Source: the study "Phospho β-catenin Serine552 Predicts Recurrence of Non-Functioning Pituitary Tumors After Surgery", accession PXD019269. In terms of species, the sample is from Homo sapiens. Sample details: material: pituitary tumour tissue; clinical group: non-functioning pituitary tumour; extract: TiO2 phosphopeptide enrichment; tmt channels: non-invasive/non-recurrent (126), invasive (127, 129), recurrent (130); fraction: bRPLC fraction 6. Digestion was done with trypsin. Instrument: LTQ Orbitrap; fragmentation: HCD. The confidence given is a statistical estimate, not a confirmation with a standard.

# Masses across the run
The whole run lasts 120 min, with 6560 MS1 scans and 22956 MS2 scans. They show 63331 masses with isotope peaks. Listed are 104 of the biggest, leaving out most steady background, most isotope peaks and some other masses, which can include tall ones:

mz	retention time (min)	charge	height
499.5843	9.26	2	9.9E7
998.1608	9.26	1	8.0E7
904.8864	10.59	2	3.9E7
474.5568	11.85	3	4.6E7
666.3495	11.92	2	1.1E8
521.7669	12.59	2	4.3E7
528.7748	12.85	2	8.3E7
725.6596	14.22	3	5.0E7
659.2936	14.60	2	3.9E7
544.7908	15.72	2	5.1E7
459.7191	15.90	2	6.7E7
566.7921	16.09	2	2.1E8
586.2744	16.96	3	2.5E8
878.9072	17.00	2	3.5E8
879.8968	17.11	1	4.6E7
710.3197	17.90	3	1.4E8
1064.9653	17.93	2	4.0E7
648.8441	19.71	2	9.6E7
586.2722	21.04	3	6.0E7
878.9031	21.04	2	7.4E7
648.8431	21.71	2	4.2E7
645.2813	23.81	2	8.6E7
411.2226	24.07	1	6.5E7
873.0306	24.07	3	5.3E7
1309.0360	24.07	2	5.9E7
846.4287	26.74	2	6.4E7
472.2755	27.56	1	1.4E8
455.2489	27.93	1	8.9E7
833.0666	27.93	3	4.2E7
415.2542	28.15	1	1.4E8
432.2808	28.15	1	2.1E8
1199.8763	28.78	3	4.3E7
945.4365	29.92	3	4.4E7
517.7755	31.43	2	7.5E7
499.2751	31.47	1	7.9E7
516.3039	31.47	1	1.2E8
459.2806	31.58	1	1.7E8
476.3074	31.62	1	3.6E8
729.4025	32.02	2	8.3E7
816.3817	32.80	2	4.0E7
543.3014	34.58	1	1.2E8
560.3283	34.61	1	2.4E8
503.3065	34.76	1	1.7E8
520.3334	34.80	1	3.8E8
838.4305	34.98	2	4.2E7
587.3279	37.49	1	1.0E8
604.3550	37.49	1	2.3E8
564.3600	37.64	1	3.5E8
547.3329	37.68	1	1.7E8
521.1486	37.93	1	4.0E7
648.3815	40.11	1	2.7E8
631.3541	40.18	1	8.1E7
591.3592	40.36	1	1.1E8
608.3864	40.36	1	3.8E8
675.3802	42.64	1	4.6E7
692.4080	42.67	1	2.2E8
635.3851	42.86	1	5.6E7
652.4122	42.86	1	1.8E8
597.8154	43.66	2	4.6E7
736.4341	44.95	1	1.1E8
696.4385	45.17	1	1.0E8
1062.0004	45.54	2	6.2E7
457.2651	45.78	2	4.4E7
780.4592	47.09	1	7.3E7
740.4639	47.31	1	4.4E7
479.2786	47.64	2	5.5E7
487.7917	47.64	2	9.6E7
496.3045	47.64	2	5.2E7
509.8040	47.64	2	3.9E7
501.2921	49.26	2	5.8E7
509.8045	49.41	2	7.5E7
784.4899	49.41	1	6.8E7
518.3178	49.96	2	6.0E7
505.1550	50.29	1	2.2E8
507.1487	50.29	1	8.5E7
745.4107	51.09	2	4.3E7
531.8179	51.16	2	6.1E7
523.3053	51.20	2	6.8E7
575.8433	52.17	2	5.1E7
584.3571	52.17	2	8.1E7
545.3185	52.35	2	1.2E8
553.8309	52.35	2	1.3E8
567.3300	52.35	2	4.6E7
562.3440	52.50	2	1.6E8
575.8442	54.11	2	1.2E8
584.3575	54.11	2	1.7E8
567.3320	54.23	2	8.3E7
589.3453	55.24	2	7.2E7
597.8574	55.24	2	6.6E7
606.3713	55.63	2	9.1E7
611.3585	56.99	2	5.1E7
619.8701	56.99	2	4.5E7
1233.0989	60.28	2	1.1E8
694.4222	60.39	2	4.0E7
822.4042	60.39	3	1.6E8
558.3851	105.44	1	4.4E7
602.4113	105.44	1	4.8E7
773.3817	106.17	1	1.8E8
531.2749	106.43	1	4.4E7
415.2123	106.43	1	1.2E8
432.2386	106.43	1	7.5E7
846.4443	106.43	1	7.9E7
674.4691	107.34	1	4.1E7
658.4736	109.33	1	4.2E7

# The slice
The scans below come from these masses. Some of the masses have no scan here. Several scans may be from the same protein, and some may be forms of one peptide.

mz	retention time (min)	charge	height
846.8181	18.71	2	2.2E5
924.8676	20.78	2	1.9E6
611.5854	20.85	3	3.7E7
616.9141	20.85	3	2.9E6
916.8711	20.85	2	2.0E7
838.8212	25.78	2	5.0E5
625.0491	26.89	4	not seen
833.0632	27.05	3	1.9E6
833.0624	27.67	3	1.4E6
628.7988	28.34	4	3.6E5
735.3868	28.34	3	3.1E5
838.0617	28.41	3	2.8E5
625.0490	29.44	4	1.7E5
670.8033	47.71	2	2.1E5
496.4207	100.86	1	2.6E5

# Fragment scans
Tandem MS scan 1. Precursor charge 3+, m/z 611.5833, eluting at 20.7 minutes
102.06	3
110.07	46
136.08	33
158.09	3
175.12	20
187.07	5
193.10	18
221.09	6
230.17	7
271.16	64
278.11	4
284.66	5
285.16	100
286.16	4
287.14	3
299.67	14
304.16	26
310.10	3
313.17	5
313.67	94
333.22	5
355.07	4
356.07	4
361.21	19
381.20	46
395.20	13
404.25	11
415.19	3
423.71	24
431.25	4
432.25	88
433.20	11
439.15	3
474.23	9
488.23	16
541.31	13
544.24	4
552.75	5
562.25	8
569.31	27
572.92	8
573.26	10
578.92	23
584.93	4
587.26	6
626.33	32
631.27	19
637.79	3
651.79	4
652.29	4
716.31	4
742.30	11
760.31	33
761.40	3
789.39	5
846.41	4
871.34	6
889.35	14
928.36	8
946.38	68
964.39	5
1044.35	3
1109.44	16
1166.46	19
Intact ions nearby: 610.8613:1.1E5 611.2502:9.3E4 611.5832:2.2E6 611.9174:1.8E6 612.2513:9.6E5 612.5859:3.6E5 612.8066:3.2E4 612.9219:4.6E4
Rank 1: [+229.1629]-MAHGYGEES[+79.9663]EEER
Est. probability: 99%
Protein: Secretogranin-1 (CHGB, P05060)
Explained peaks:
y(1)	175.12
y(2)	304.16
y(3)	433.20
y(4)	562.25
y(8)	1044.35
b(1)	361.21
b(2)	432.25
b(3)	569.31
b(3)^2	285.16
b(4)	626.33
b(4)^2	313.67
b(5)	789.39
b(5)^2	395.20
b(6)	846.41
b(6)^2	423.71
b(7)^2	488.23
b(8)^2	552.75
y(1)-17	158.09
y(2)-17	287.14
y(3)-18	415.19
y(4)-18	544.24
y(5)-98	631.27
y(6)-98	760.31
y(7)-98	889.35
y(8)-98	946.38
y(9)-98	1109.44
y(10)-98	1166.46
b(9)-98^2	587.26
b(10)-98^2	651.79
b(11)-98^2	716.31
a(1)	333.22
a(2)	404.25
a(3)	541.31
a(5)	761.40
precursor-98^3	578.92
int GE	187.07
int GY-28	193.10
int GY	221.09
int GYG	278.11
E immonium	102.06
H immonium	110.07
Y immonium	136.08
tag ion	230.17
b(10)-98^2 M+1	652.29

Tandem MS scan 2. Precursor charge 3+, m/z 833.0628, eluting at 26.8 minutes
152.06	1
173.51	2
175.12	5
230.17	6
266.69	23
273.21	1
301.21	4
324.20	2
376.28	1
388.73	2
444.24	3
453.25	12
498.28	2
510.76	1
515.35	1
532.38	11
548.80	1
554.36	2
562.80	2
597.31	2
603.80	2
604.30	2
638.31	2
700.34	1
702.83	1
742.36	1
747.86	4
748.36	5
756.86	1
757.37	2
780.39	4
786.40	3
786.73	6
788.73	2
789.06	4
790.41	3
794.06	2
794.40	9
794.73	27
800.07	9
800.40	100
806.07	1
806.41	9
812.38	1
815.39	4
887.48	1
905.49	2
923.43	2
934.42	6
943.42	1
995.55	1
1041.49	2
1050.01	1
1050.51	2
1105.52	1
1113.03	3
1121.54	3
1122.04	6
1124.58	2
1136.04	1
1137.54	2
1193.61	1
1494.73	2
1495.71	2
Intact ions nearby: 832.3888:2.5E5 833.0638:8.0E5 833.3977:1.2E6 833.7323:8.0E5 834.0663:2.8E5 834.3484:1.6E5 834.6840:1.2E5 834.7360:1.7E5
Rank 1: [+229.1629]-APRPQSEES[+79.9663]WDEEDK[+229.1629]R
Est. probability: 99%
Protein: Secretogranin-1 (CHGB, P05060)
Explained peaks:
y(1)	175.12
y(2)	532.38
y(2)^2	266.69
y(3)^2	324.20
y(4)^2	388.73
y(5)	905.49
y(5)^2	453.25
y(6)^2	510.76
y(7)^2	603.80
b(1)	301.21
b(3)	554.36
b(7)	995.55
b(7)^2	498.28
b(8)^2	562.80
y(2)-17	515.35
y(5)-18	887.48
y(5)-18^2	444.24
y(8)-98^2	638.31
y(9)-98^2	702.83
y(13)-98^2	923.43
y(15)-98^2	1050.01
b(9)-98	1193.61
b(9)-98^2	597.31
b(11)-98	1494.73
b(11)-98^2	747.86
b(12)-98^2	812.38
b(14)-98^2	934.42
a(1)	273.21
precursor-98^3	800.40
tag ion	230.17
y(7)^2 M+1	604.30
b(11)-98^2 M+1	748.36
y(15)-98^2 M+1	1050.51

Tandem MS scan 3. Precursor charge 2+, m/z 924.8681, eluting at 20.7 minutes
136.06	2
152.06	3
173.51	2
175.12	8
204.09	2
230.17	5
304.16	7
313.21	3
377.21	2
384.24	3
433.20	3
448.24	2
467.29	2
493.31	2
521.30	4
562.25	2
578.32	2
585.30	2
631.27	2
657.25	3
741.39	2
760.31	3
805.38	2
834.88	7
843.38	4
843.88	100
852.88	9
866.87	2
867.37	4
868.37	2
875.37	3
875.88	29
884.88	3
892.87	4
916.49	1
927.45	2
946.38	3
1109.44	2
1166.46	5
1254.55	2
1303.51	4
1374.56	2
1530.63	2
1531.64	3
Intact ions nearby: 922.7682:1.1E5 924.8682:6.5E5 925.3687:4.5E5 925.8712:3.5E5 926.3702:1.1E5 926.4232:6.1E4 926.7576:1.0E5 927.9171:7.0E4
Relative to scan 1, the neutral mass is about 15.99 Da heavier. Recurring here: that scan's y(1), y(2), y(3) and y(4). Moved by the same mass: that scan's b(1) to 377.21, b(2) to 448.24, b(3) to 585.30, b(5) to 805.38.
Rank 1: [+229.1629]-M[+15.9949]AHGYGEES[+79.9663]EEER
Est. probability: 99%
Protein: Secretogranin-1 (CHGB, P05060)
Explained peaks:
y(1)	175.12
y(2)	304.16
y(3)	433.20
y(4)	562.25
b(1)	377.21
b(2)	448.24
b(3)	585.30
b(5)	805.38
y(5)-98	631.27
y(6)-98	760.31
y(8)-98	946.38
y(9)-98	1109.44
y(10)-98	1166.46
y(11)-98	1303.51
y(12)-98	1374.56
b(2)-64	384.24
b(3)-64	521.30
b(4)-64	578.32
b(5)-64	741.39
b(7)-64	927.45
precursor-98^2	875.88
precursor-64^2	892.87
tag ion	230.17

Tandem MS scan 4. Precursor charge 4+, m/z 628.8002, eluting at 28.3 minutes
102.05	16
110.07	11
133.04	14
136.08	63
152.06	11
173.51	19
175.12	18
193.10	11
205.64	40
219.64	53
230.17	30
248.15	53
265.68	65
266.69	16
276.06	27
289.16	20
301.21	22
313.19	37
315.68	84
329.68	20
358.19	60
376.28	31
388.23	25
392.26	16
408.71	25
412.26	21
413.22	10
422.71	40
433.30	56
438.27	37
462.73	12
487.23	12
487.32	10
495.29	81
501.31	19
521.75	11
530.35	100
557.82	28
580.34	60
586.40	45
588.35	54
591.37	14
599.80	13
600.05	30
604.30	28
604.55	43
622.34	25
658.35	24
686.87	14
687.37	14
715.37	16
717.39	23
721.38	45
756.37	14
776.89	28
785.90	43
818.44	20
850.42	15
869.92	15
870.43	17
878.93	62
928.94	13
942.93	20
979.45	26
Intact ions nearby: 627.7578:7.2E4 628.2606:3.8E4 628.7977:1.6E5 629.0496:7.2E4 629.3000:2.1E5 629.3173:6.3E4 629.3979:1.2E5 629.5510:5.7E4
Rank 1: [+229.1629]-AHGYGEES[+79.9663]EEERGLEPGK[+229.1629]
Est. probability: 99%
Protein: Secretogranin-1 (CHGB, P05060)
Explained peaks:
y(1)	376.28
y(2)	433.30
y(3)	530.35
y(3)^2	265.68
y(8)^2	557.82
y(9)^2	622.34
y(10)^2	686.87
b(1)	301.21
b(2)	438.27
b(2)^2	219.64
b(3)	495.29
b(3)^2	248.15
b(4)	658.35
b(4)^2	329.68
b(5)	715.37
b(5)^2	358.19
b(6)^2	422.71
b(7)^2	487.23
y(11)-98^2	721.38
y(12)-98^2	785.90
y(13)-98^2	850.42
y(14)-98^2	878.93
b(8)-98^2	521.75
b(15)-98^2	942.93
precursor-98^4	604.30
E immonium	102.05
H immonium	110.07
Y immonium	136.08
tag ion	230.17
precursor-98^4 M+1	604.55
y(10)^2 M+1	687.37

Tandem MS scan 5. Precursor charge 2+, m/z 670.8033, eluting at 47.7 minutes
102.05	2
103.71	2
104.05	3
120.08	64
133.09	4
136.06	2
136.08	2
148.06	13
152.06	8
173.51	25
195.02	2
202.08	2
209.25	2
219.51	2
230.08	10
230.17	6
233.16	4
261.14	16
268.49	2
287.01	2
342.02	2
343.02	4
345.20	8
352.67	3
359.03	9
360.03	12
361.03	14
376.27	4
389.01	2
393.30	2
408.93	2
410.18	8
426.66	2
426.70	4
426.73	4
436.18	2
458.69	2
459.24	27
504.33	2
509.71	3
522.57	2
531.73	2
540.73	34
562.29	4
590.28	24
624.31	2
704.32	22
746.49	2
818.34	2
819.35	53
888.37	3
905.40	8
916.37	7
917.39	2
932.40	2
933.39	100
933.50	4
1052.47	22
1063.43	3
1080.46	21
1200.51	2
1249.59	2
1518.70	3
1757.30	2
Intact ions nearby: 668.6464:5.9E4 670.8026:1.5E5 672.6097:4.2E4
Rank 1: [+229.1629]-DNMNDNFLE
Est. probability: 99%
Protein: Secretogranin-1 (CHGB, P05060)
Explained peaks:
y(1)	148.06
y(2)	261.14
b(1)	345.20
b(2)	459.24
b(3)	590.28
b(4)	704.32
b(5)	819.35
b(6)	933.39
b(7)	1080.46
b(6)-17	916.37
b(7)-17	1063.43
a(3)	562.29
a(6)	905.40
a(7)	1052.47
int ND-28	202.08
int ND	230.08
E immonium	102.05
M immonium	104.05
F immonium	120.08
tag ion	230.17

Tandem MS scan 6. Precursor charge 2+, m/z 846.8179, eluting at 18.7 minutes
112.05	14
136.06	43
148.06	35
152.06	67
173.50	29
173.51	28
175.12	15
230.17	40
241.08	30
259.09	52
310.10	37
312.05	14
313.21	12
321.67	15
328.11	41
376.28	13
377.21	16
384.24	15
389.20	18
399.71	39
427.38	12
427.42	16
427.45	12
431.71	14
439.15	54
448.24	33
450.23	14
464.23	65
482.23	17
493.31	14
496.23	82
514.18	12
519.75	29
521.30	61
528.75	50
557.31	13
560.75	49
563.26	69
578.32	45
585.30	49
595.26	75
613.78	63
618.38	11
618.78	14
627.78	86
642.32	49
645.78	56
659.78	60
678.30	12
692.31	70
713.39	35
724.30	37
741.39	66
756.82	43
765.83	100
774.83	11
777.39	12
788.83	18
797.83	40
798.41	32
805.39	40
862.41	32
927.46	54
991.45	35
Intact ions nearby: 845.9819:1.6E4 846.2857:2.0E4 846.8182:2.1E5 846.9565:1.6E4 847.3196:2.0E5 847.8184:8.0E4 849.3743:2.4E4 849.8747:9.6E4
Compared with scan 3, this peptide measures about 156.10 Da lighter. Shared peaks include that scan's b(1), b(2), b(3) and b(5). Shifted by that mass: scan 3's y(2) to 148.06 (y(1) here).
Rank 1: [+229.1629]-M[+15.9949]AHGYGEES[+79.9663]EEE
Est. probability: 99%
Protein: Secretogranin-1 (CHGB, P05060)
Explained peaks:
y(1)	148.06
b(1)	377.21
b(2)	448.24
b(3)	585.30
b(4)	642.32
b(5)	805.39
b(6)	862.41
b(6)^2	431.71
b(7)	991.45
b(7)^2	496.23
b(8)^2	560.75
y(2)-18	259.09
b(2)-64	384.24
b(3)-64	521.30
b(4)-64	578.32
b(5)-64	741.39
b(6)-64	798.41
b(7)-64	927.46
b(9)-98^2	595.26
b(10)-98^2	659.78
b(11)-98^2	724.30
a(3)	557.31
a(5)	777.39
precursor-98^2	797.83
tag ion	230.17

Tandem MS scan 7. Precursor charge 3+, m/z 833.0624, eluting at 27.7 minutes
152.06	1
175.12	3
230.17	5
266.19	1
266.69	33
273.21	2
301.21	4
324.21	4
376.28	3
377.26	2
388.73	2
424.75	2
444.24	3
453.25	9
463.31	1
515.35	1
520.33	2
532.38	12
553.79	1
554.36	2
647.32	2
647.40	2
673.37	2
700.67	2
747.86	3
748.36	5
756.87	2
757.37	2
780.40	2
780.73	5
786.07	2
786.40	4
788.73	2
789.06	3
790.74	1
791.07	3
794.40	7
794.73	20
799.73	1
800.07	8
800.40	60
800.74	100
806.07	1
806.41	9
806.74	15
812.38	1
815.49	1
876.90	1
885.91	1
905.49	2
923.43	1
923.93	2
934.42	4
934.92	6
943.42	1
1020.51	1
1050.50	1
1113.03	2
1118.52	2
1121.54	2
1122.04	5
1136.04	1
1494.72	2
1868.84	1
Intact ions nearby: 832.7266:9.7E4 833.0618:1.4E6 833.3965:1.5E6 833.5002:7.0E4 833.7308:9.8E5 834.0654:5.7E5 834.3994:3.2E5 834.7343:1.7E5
The same precursor as scan 2. A modification may sit on another residue here, which would move the fragments between the two sites. Recurring here: scan 2's b(3), y(1), y(2), y(2)^2, y(3)^2, y(4)^2, y(5) and y(5)^2.
Rank 1: [+229.1629]-APRPQS[+79.9663]EESWDEEDK[+229.1629]R
Est. probability: 99%
Protein: Secretogranin-1 (CHGB, P05060)
Explained peaks:
y(1)	175.12
y(2)	532.38
y(2)^2	266.69
y(3)	647.40
y(3)^2	324.21
y(4)^2	388.73
y(5)	905.49
y(5)^2	453.25
y(6)	1020.51
y(8)^2	647.32
b(1)	301.21
b(3)	554.36
y(2)-17	515.35
y(5)-18^2	444.24
y(13)-98^2	923.43
b(6)-98^2	424.75
b(8)-98^2	553.79
b(11)-98	1494.72
b(11)-98^2	747.86
b(12)-98^2	812.38
b(13)-98^2	876.90
b(14)-98^2	934.42
a(1)	273.21
precursor-98^3	800.40
tag ion	230.17
b(11)-98^2 M+1	748.36
precursor-98^3 M+1	800.74
y(13)-98^2 M+1	923.93
b(14)-98^2 M+1	934.92

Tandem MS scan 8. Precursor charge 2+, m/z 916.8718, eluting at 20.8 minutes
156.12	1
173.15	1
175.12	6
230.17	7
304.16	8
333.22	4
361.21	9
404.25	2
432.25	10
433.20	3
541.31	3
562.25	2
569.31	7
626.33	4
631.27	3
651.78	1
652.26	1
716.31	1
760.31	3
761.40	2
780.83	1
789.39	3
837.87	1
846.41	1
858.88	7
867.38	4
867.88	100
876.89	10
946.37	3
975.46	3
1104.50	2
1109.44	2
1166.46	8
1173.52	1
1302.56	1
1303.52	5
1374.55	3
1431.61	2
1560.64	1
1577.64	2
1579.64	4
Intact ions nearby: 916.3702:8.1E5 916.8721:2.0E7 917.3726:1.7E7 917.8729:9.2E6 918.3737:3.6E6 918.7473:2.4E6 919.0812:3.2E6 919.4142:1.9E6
The same neutral mass as scan 1, at another charge and at about the same time. Recurring here: that scan's b(3), b(4), b(5), b(6), y(1), y(2), y(3) and y(4).
Rank 1: [+229.1629]-MAHGYGEES[+79.9663]EEER
Est. probability: 99%
Protein: Secretogranin-1 (CHGB, P05060)
Explained peaks:
y(1)	175.12
y(2)	304.16
y(3)	433.20
y(4)	562.25
b(1)	361.21
b(2)	432.25
b(3)	569.31
b(4)	626.33
b(5)	789.39
b(6)	846.41
b(7)	975.46
b(8)	1104.50
y(5)-98	631.27
y(6)-98	760.31
y(8)-98	946.37
y(9)-98	1109.44
y(10)-98	1166.46
y(11)-98	1303.52
y(11)-98^2	652.26
y(12)-98	1374.55
b(9)-98	1173.52
b(10)-98	1302.56
b(10)-98^2	651.78
b(11)-98	1431.61
b(11)-98^2	716.31
b(12)-98	1560.64
b(12)-98^2	780.83
a(1)	333.22
a(2)	404.25
a(3)	541.31
a(5)	761.40
precursor-98^2	867.88
tag ion	230.17

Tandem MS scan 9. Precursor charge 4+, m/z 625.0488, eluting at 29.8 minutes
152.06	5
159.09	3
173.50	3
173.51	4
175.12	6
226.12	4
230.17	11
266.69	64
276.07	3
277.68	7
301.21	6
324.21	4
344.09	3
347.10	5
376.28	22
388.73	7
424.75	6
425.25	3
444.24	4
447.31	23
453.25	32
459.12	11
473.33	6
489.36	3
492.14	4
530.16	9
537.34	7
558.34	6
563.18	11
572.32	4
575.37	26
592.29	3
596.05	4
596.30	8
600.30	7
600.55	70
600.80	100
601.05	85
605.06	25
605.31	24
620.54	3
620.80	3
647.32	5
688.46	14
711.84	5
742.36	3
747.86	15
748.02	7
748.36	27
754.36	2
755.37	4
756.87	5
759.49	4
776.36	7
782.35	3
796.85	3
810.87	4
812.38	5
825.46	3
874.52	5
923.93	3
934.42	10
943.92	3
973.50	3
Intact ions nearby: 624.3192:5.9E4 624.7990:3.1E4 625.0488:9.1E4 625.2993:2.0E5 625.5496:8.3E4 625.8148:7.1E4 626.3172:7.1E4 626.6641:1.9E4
Same neutral mass as scan 2, at another charge, but 3 min later. A modification may sit on another residue here, which would move the fragments between the two sites. The peaks in common include scan 2's b(1), y(1), y(2)^2, y(3)^2, y(4)^2 and y(5)^2.
Rank 1: [+229.1629]-APRPQS[+79.9663]EESWDEEDK[+229.1629]R
Est. probability: 99%
Protein: Secretogranin-1 (CHGB, P05060)
Explained peaks:
y(1)	175.12
y(2)^2	266.69
y(3)^2	324.21
y(4)^2	388.73
y(5)^2	453.25
y(8)^2	647.32
y(9)^2	711.84
y(10)^2	776.36
b(1)	301.21
b(3)^2	277.68
b(11)^2	796.85
y(5)-18^2	444.24
y(11)-98^2	810.87
b(3)-17	537.34
b(6)-98^2	424.75
b(11)-98^2	747.86
b(12)-98^2	812.38
b(14)-98^2	934.42
precursor-98^4	600.55
precursor-18^4	620.54
precursor-17^4	620.80
W immonium	159.09
tag ion	230.17
precursor-98^4 M+1	600.80
precursor-98^4 M+2	601.05
b(11)-98^2 M+1	748.36

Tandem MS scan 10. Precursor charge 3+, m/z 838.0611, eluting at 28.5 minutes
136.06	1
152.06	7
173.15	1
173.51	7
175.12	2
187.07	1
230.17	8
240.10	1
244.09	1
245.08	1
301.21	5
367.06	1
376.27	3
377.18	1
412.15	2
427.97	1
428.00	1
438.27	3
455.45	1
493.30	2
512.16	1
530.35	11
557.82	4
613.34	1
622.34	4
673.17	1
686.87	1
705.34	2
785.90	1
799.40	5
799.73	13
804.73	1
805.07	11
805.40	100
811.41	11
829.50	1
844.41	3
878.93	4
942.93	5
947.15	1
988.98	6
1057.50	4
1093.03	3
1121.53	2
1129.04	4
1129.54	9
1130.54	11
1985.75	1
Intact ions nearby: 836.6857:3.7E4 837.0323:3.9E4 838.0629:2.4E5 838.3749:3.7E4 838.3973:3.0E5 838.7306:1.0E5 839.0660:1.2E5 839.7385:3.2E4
Same neutral mass as scan 4, in a different charge state and at about the same time. The peaks in common include scan 4's b(1), b(2), y(1), y(3), y(8)^2, y(9)^2 and y(10)^2.
Rank 1: [+229.1629]-AHGYGEES[+79.9663]EEERGLEPGK[+229.1629]
Est. probability: 99%
Protein: Secretogranin-1 (CHGB, P05060)
Explained peaks:
y(1)	376.27
y(3)	530.35
y(6)	829.50
y(7)^2	493.30
y(8)^2	557.82
y(9)^2	622.34
y(10)^2	686.87
b(1)	301.21
b(2)	438.27
b(6)	844.41
y(9)-18^2	613.34
y(12)-98^2	785.90
y(14)-98^2	878.93
y(16)-98^2	988.98
y(17)-98^2	1057.50
b(15)-98^2	942.93
precursor-98^3	805.40
int GE	187.07
tag ion	230.17

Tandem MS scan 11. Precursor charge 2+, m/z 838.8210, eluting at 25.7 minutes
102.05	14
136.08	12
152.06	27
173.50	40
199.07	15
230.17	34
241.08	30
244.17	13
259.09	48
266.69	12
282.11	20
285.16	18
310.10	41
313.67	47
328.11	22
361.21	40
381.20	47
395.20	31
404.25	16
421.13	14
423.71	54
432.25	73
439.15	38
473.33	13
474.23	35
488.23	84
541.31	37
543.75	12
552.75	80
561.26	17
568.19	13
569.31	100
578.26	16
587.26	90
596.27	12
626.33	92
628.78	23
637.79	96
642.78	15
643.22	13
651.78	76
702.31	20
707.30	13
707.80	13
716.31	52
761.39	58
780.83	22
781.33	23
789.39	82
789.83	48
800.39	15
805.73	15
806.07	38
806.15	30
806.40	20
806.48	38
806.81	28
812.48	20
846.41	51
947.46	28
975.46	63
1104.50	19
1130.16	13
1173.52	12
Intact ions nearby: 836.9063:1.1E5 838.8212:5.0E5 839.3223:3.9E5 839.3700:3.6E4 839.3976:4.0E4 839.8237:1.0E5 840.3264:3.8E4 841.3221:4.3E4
Compared with scan 6, this peptide measures about 15.99 Da lighter. Moved by the same mass: that scan's b(1) to 361.21, b(2) to 432.25, b(3) to 569.31, b(4) to 626.33, b(5) to 789.39.
Rank 1: [+229.1629]-MAHGYGEES[+79.9663]EEE
Est. probability: 99%
Protein: Secretogranin-1 (CHGB, P05060)
Explained peaks:
b(1)	361.21
b(2)	432.25
b(3)	569.31
b(4)	626.33
b(5)	789.39
b(6)	846.41
b(6)^2	423.71
b(7)	975.46
b(7)^2	488.23
b(8)	1104.50
b(8)^2	552.75
y(2)-18	259.09
b(8)-18^2	543.75
b(9)-98	1173.52
b(9)-98^2	587.26
b(10)-98^2	651.78
b(11)-98^2	716.31
a(2)	404.25
a(3)	541.31
a(5)	761.39
a(7)	947.46
precursor-98^2	789.83
E immonium	102.05
Y immonium	136.08
tag ion	230.17

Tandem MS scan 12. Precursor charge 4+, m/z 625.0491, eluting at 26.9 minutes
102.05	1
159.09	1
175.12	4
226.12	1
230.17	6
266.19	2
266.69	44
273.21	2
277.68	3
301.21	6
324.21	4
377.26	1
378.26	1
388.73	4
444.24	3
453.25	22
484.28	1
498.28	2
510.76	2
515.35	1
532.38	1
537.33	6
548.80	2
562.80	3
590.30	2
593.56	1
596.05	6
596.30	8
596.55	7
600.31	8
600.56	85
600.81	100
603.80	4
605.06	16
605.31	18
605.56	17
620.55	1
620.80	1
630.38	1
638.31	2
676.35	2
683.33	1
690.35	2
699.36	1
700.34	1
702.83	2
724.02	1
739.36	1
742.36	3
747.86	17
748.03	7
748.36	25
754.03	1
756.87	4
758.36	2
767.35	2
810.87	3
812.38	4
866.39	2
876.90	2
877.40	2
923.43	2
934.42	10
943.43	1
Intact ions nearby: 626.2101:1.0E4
The same neutral mass as scan 2, at another charge and at about the same time. Shared peaks include scan 2's y(1), y(2), y(2)^2, y(3)^2, y(4)^2, y(5)^2, y(6)^2 and y(7)^2.
Rank 1: [+229.1629]-APRPQSEES[+79.9663]WDEEDK[+229.1629]R
Est. probability: 99%
Protein: Secretogranin-1 (CHGB, P05060)
Explained peaks:
y(1)	175.12
y(2)	532.38
y(2)^2	266.69
y(3)^2	324.21
y(4)^2	388.73
y(5)^2	453.25
y(6)^2	510.76
y(7)^2	603.80
b(1)	301.21
b(3)^2	277.68
b(7)^2	498.28
b(8)^2	562.80
y(2)-17	515.35
y(3)-17	630.38
y(5)-18^2	444.24
y(8)-98^2	638.31
y(9)-98^2	702.83
y(10)-98^2	767.35
y(11)-98^2	810.87
y(13)-98^2	923.43
b(3)-17	537.33
b(10)-98^2	690.35
b(11)-98^2	747.86
b(12)-98^2	812.38
b(13)-98^2	876.90
b(14)-98^2	934.42
a(1)	273.21
precursor-98^4	600.56
precursor-18^4	620.55
precursor-17^4	620.80
int PQ	226.12
E immonium	102.05
W immonium	159.09
tag ion	230.17
precursor-98^4 M+1	600.81
b(11)-98^2 M+1	748.36
b(13)-98^2 M+1	877.40

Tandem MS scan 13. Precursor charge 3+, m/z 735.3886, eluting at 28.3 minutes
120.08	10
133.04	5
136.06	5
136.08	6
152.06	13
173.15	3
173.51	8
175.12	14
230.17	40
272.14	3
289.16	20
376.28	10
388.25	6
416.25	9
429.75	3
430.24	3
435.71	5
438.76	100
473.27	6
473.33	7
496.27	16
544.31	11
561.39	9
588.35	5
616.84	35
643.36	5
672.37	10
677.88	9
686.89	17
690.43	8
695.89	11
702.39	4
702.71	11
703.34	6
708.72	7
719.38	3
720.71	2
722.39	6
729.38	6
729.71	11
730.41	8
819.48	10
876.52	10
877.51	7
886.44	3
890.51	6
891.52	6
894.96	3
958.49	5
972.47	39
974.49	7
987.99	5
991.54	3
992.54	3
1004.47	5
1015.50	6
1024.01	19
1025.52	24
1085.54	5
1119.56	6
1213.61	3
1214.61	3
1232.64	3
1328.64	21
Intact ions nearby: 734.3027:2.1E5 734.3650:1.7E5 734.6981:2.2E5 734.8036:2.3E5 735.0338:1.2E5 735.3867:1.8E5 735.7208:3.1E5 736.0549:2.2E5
Rank 1: [+229.1629]-WQQQGDLQDTK[+229.1629]ENR
Est. probability: 99%
Protein: Secretogranin-1 (CHGB, P05060)
Explained peaks:
y(1)	175.12
y(2)	289.16
y(5)^2	438.76
y(6)	991.54
y(6)^2	496.27
y(8)^2	616.84
y(13)^2	894.96
b(1)	416.25
b(2)	544.31
b(3)	672.37
b(6)	972.47
b(8)	1213.61
b(9)	1328.64
b(12)^2	958.49
y(2)-17	272.14
y(5)-18^2	429.75
y(5)-17^2	430.24
y(13)-17^2	886.44
a(1)	388.25
precursor-18^3	729.38
precursor-17^3	729.71
int TK[+229.1629]E	588.35
int QDTK[+229.1629]	702.39
tag ion	230.17
y(6) M+1	992.54
b(8) M+1	1214.61

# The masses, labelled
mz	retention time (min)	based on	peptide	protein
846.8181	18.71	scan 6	[+229.1629]-M[+15.9949]AHGYGEES[+79.9663]EEE	CHGB
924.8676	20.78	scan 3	[+229.1629]-M[+15.9949]AHGYGEES[+79.9663]EEER	CHGB
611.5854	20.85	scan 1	[+229.1629]-MAHGYGEES[+79.9663]EEER	CHGB
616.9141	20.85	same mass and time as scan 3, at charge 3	[+229.1629]-M[+15.9949]AHGYGEES[+79.9663]EEER	CHGB
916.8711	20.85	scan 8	[+229.1629]-MAHGYGEES[+79.9663]EEER	CHGB
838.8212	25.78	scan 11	[+229.1629]-MAHGYGEES[+79.9663]EEE	CHGB
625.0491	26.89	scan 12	[+229.1629]-APRPQSEES[+79.9663]WDEEDK[+229.1629]R	CHGB
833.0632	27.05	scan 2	[+229.1629]-APRPQSEES[+79.9663]WDEEDK[+229.1629]R	CHGB
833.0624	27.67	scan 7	[+229.1629]-APRPQS[+79.9663]EESWDEEDK[+229.1629]R	CHGB
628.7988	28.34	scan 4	[+229.1629]-AHGYGEES[+79.9663]EEERGLEPGK[+229.1629]	CHGB
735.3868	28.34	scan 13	[+229.1629]-WQQQGDLQDTK[+229.1629]ENR	CHGB
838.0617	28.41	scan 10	[+229.1629]-AHGYGEES[+79.9663]EEERGLEPGK[+229.1629]	CHGB
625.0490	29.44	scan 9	[+229.1629]-APRPQS[+79.9663]EESWDEEDK[+229.1629]R	CHGB
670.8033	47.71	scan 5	[+229.1629]-DNMNDNFLE	CHGB
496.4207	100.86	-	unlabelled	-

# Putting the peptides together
- Scans 1, 2, 3, 4, 5, 6, 7, 8, 9, 10, 11, 12 and 13: 6 peptides of Secretogranin-1 (CHGB, P05060). These scans cover residues 372-387, 397-415, 483-496 and 540-548 of its 677 residues.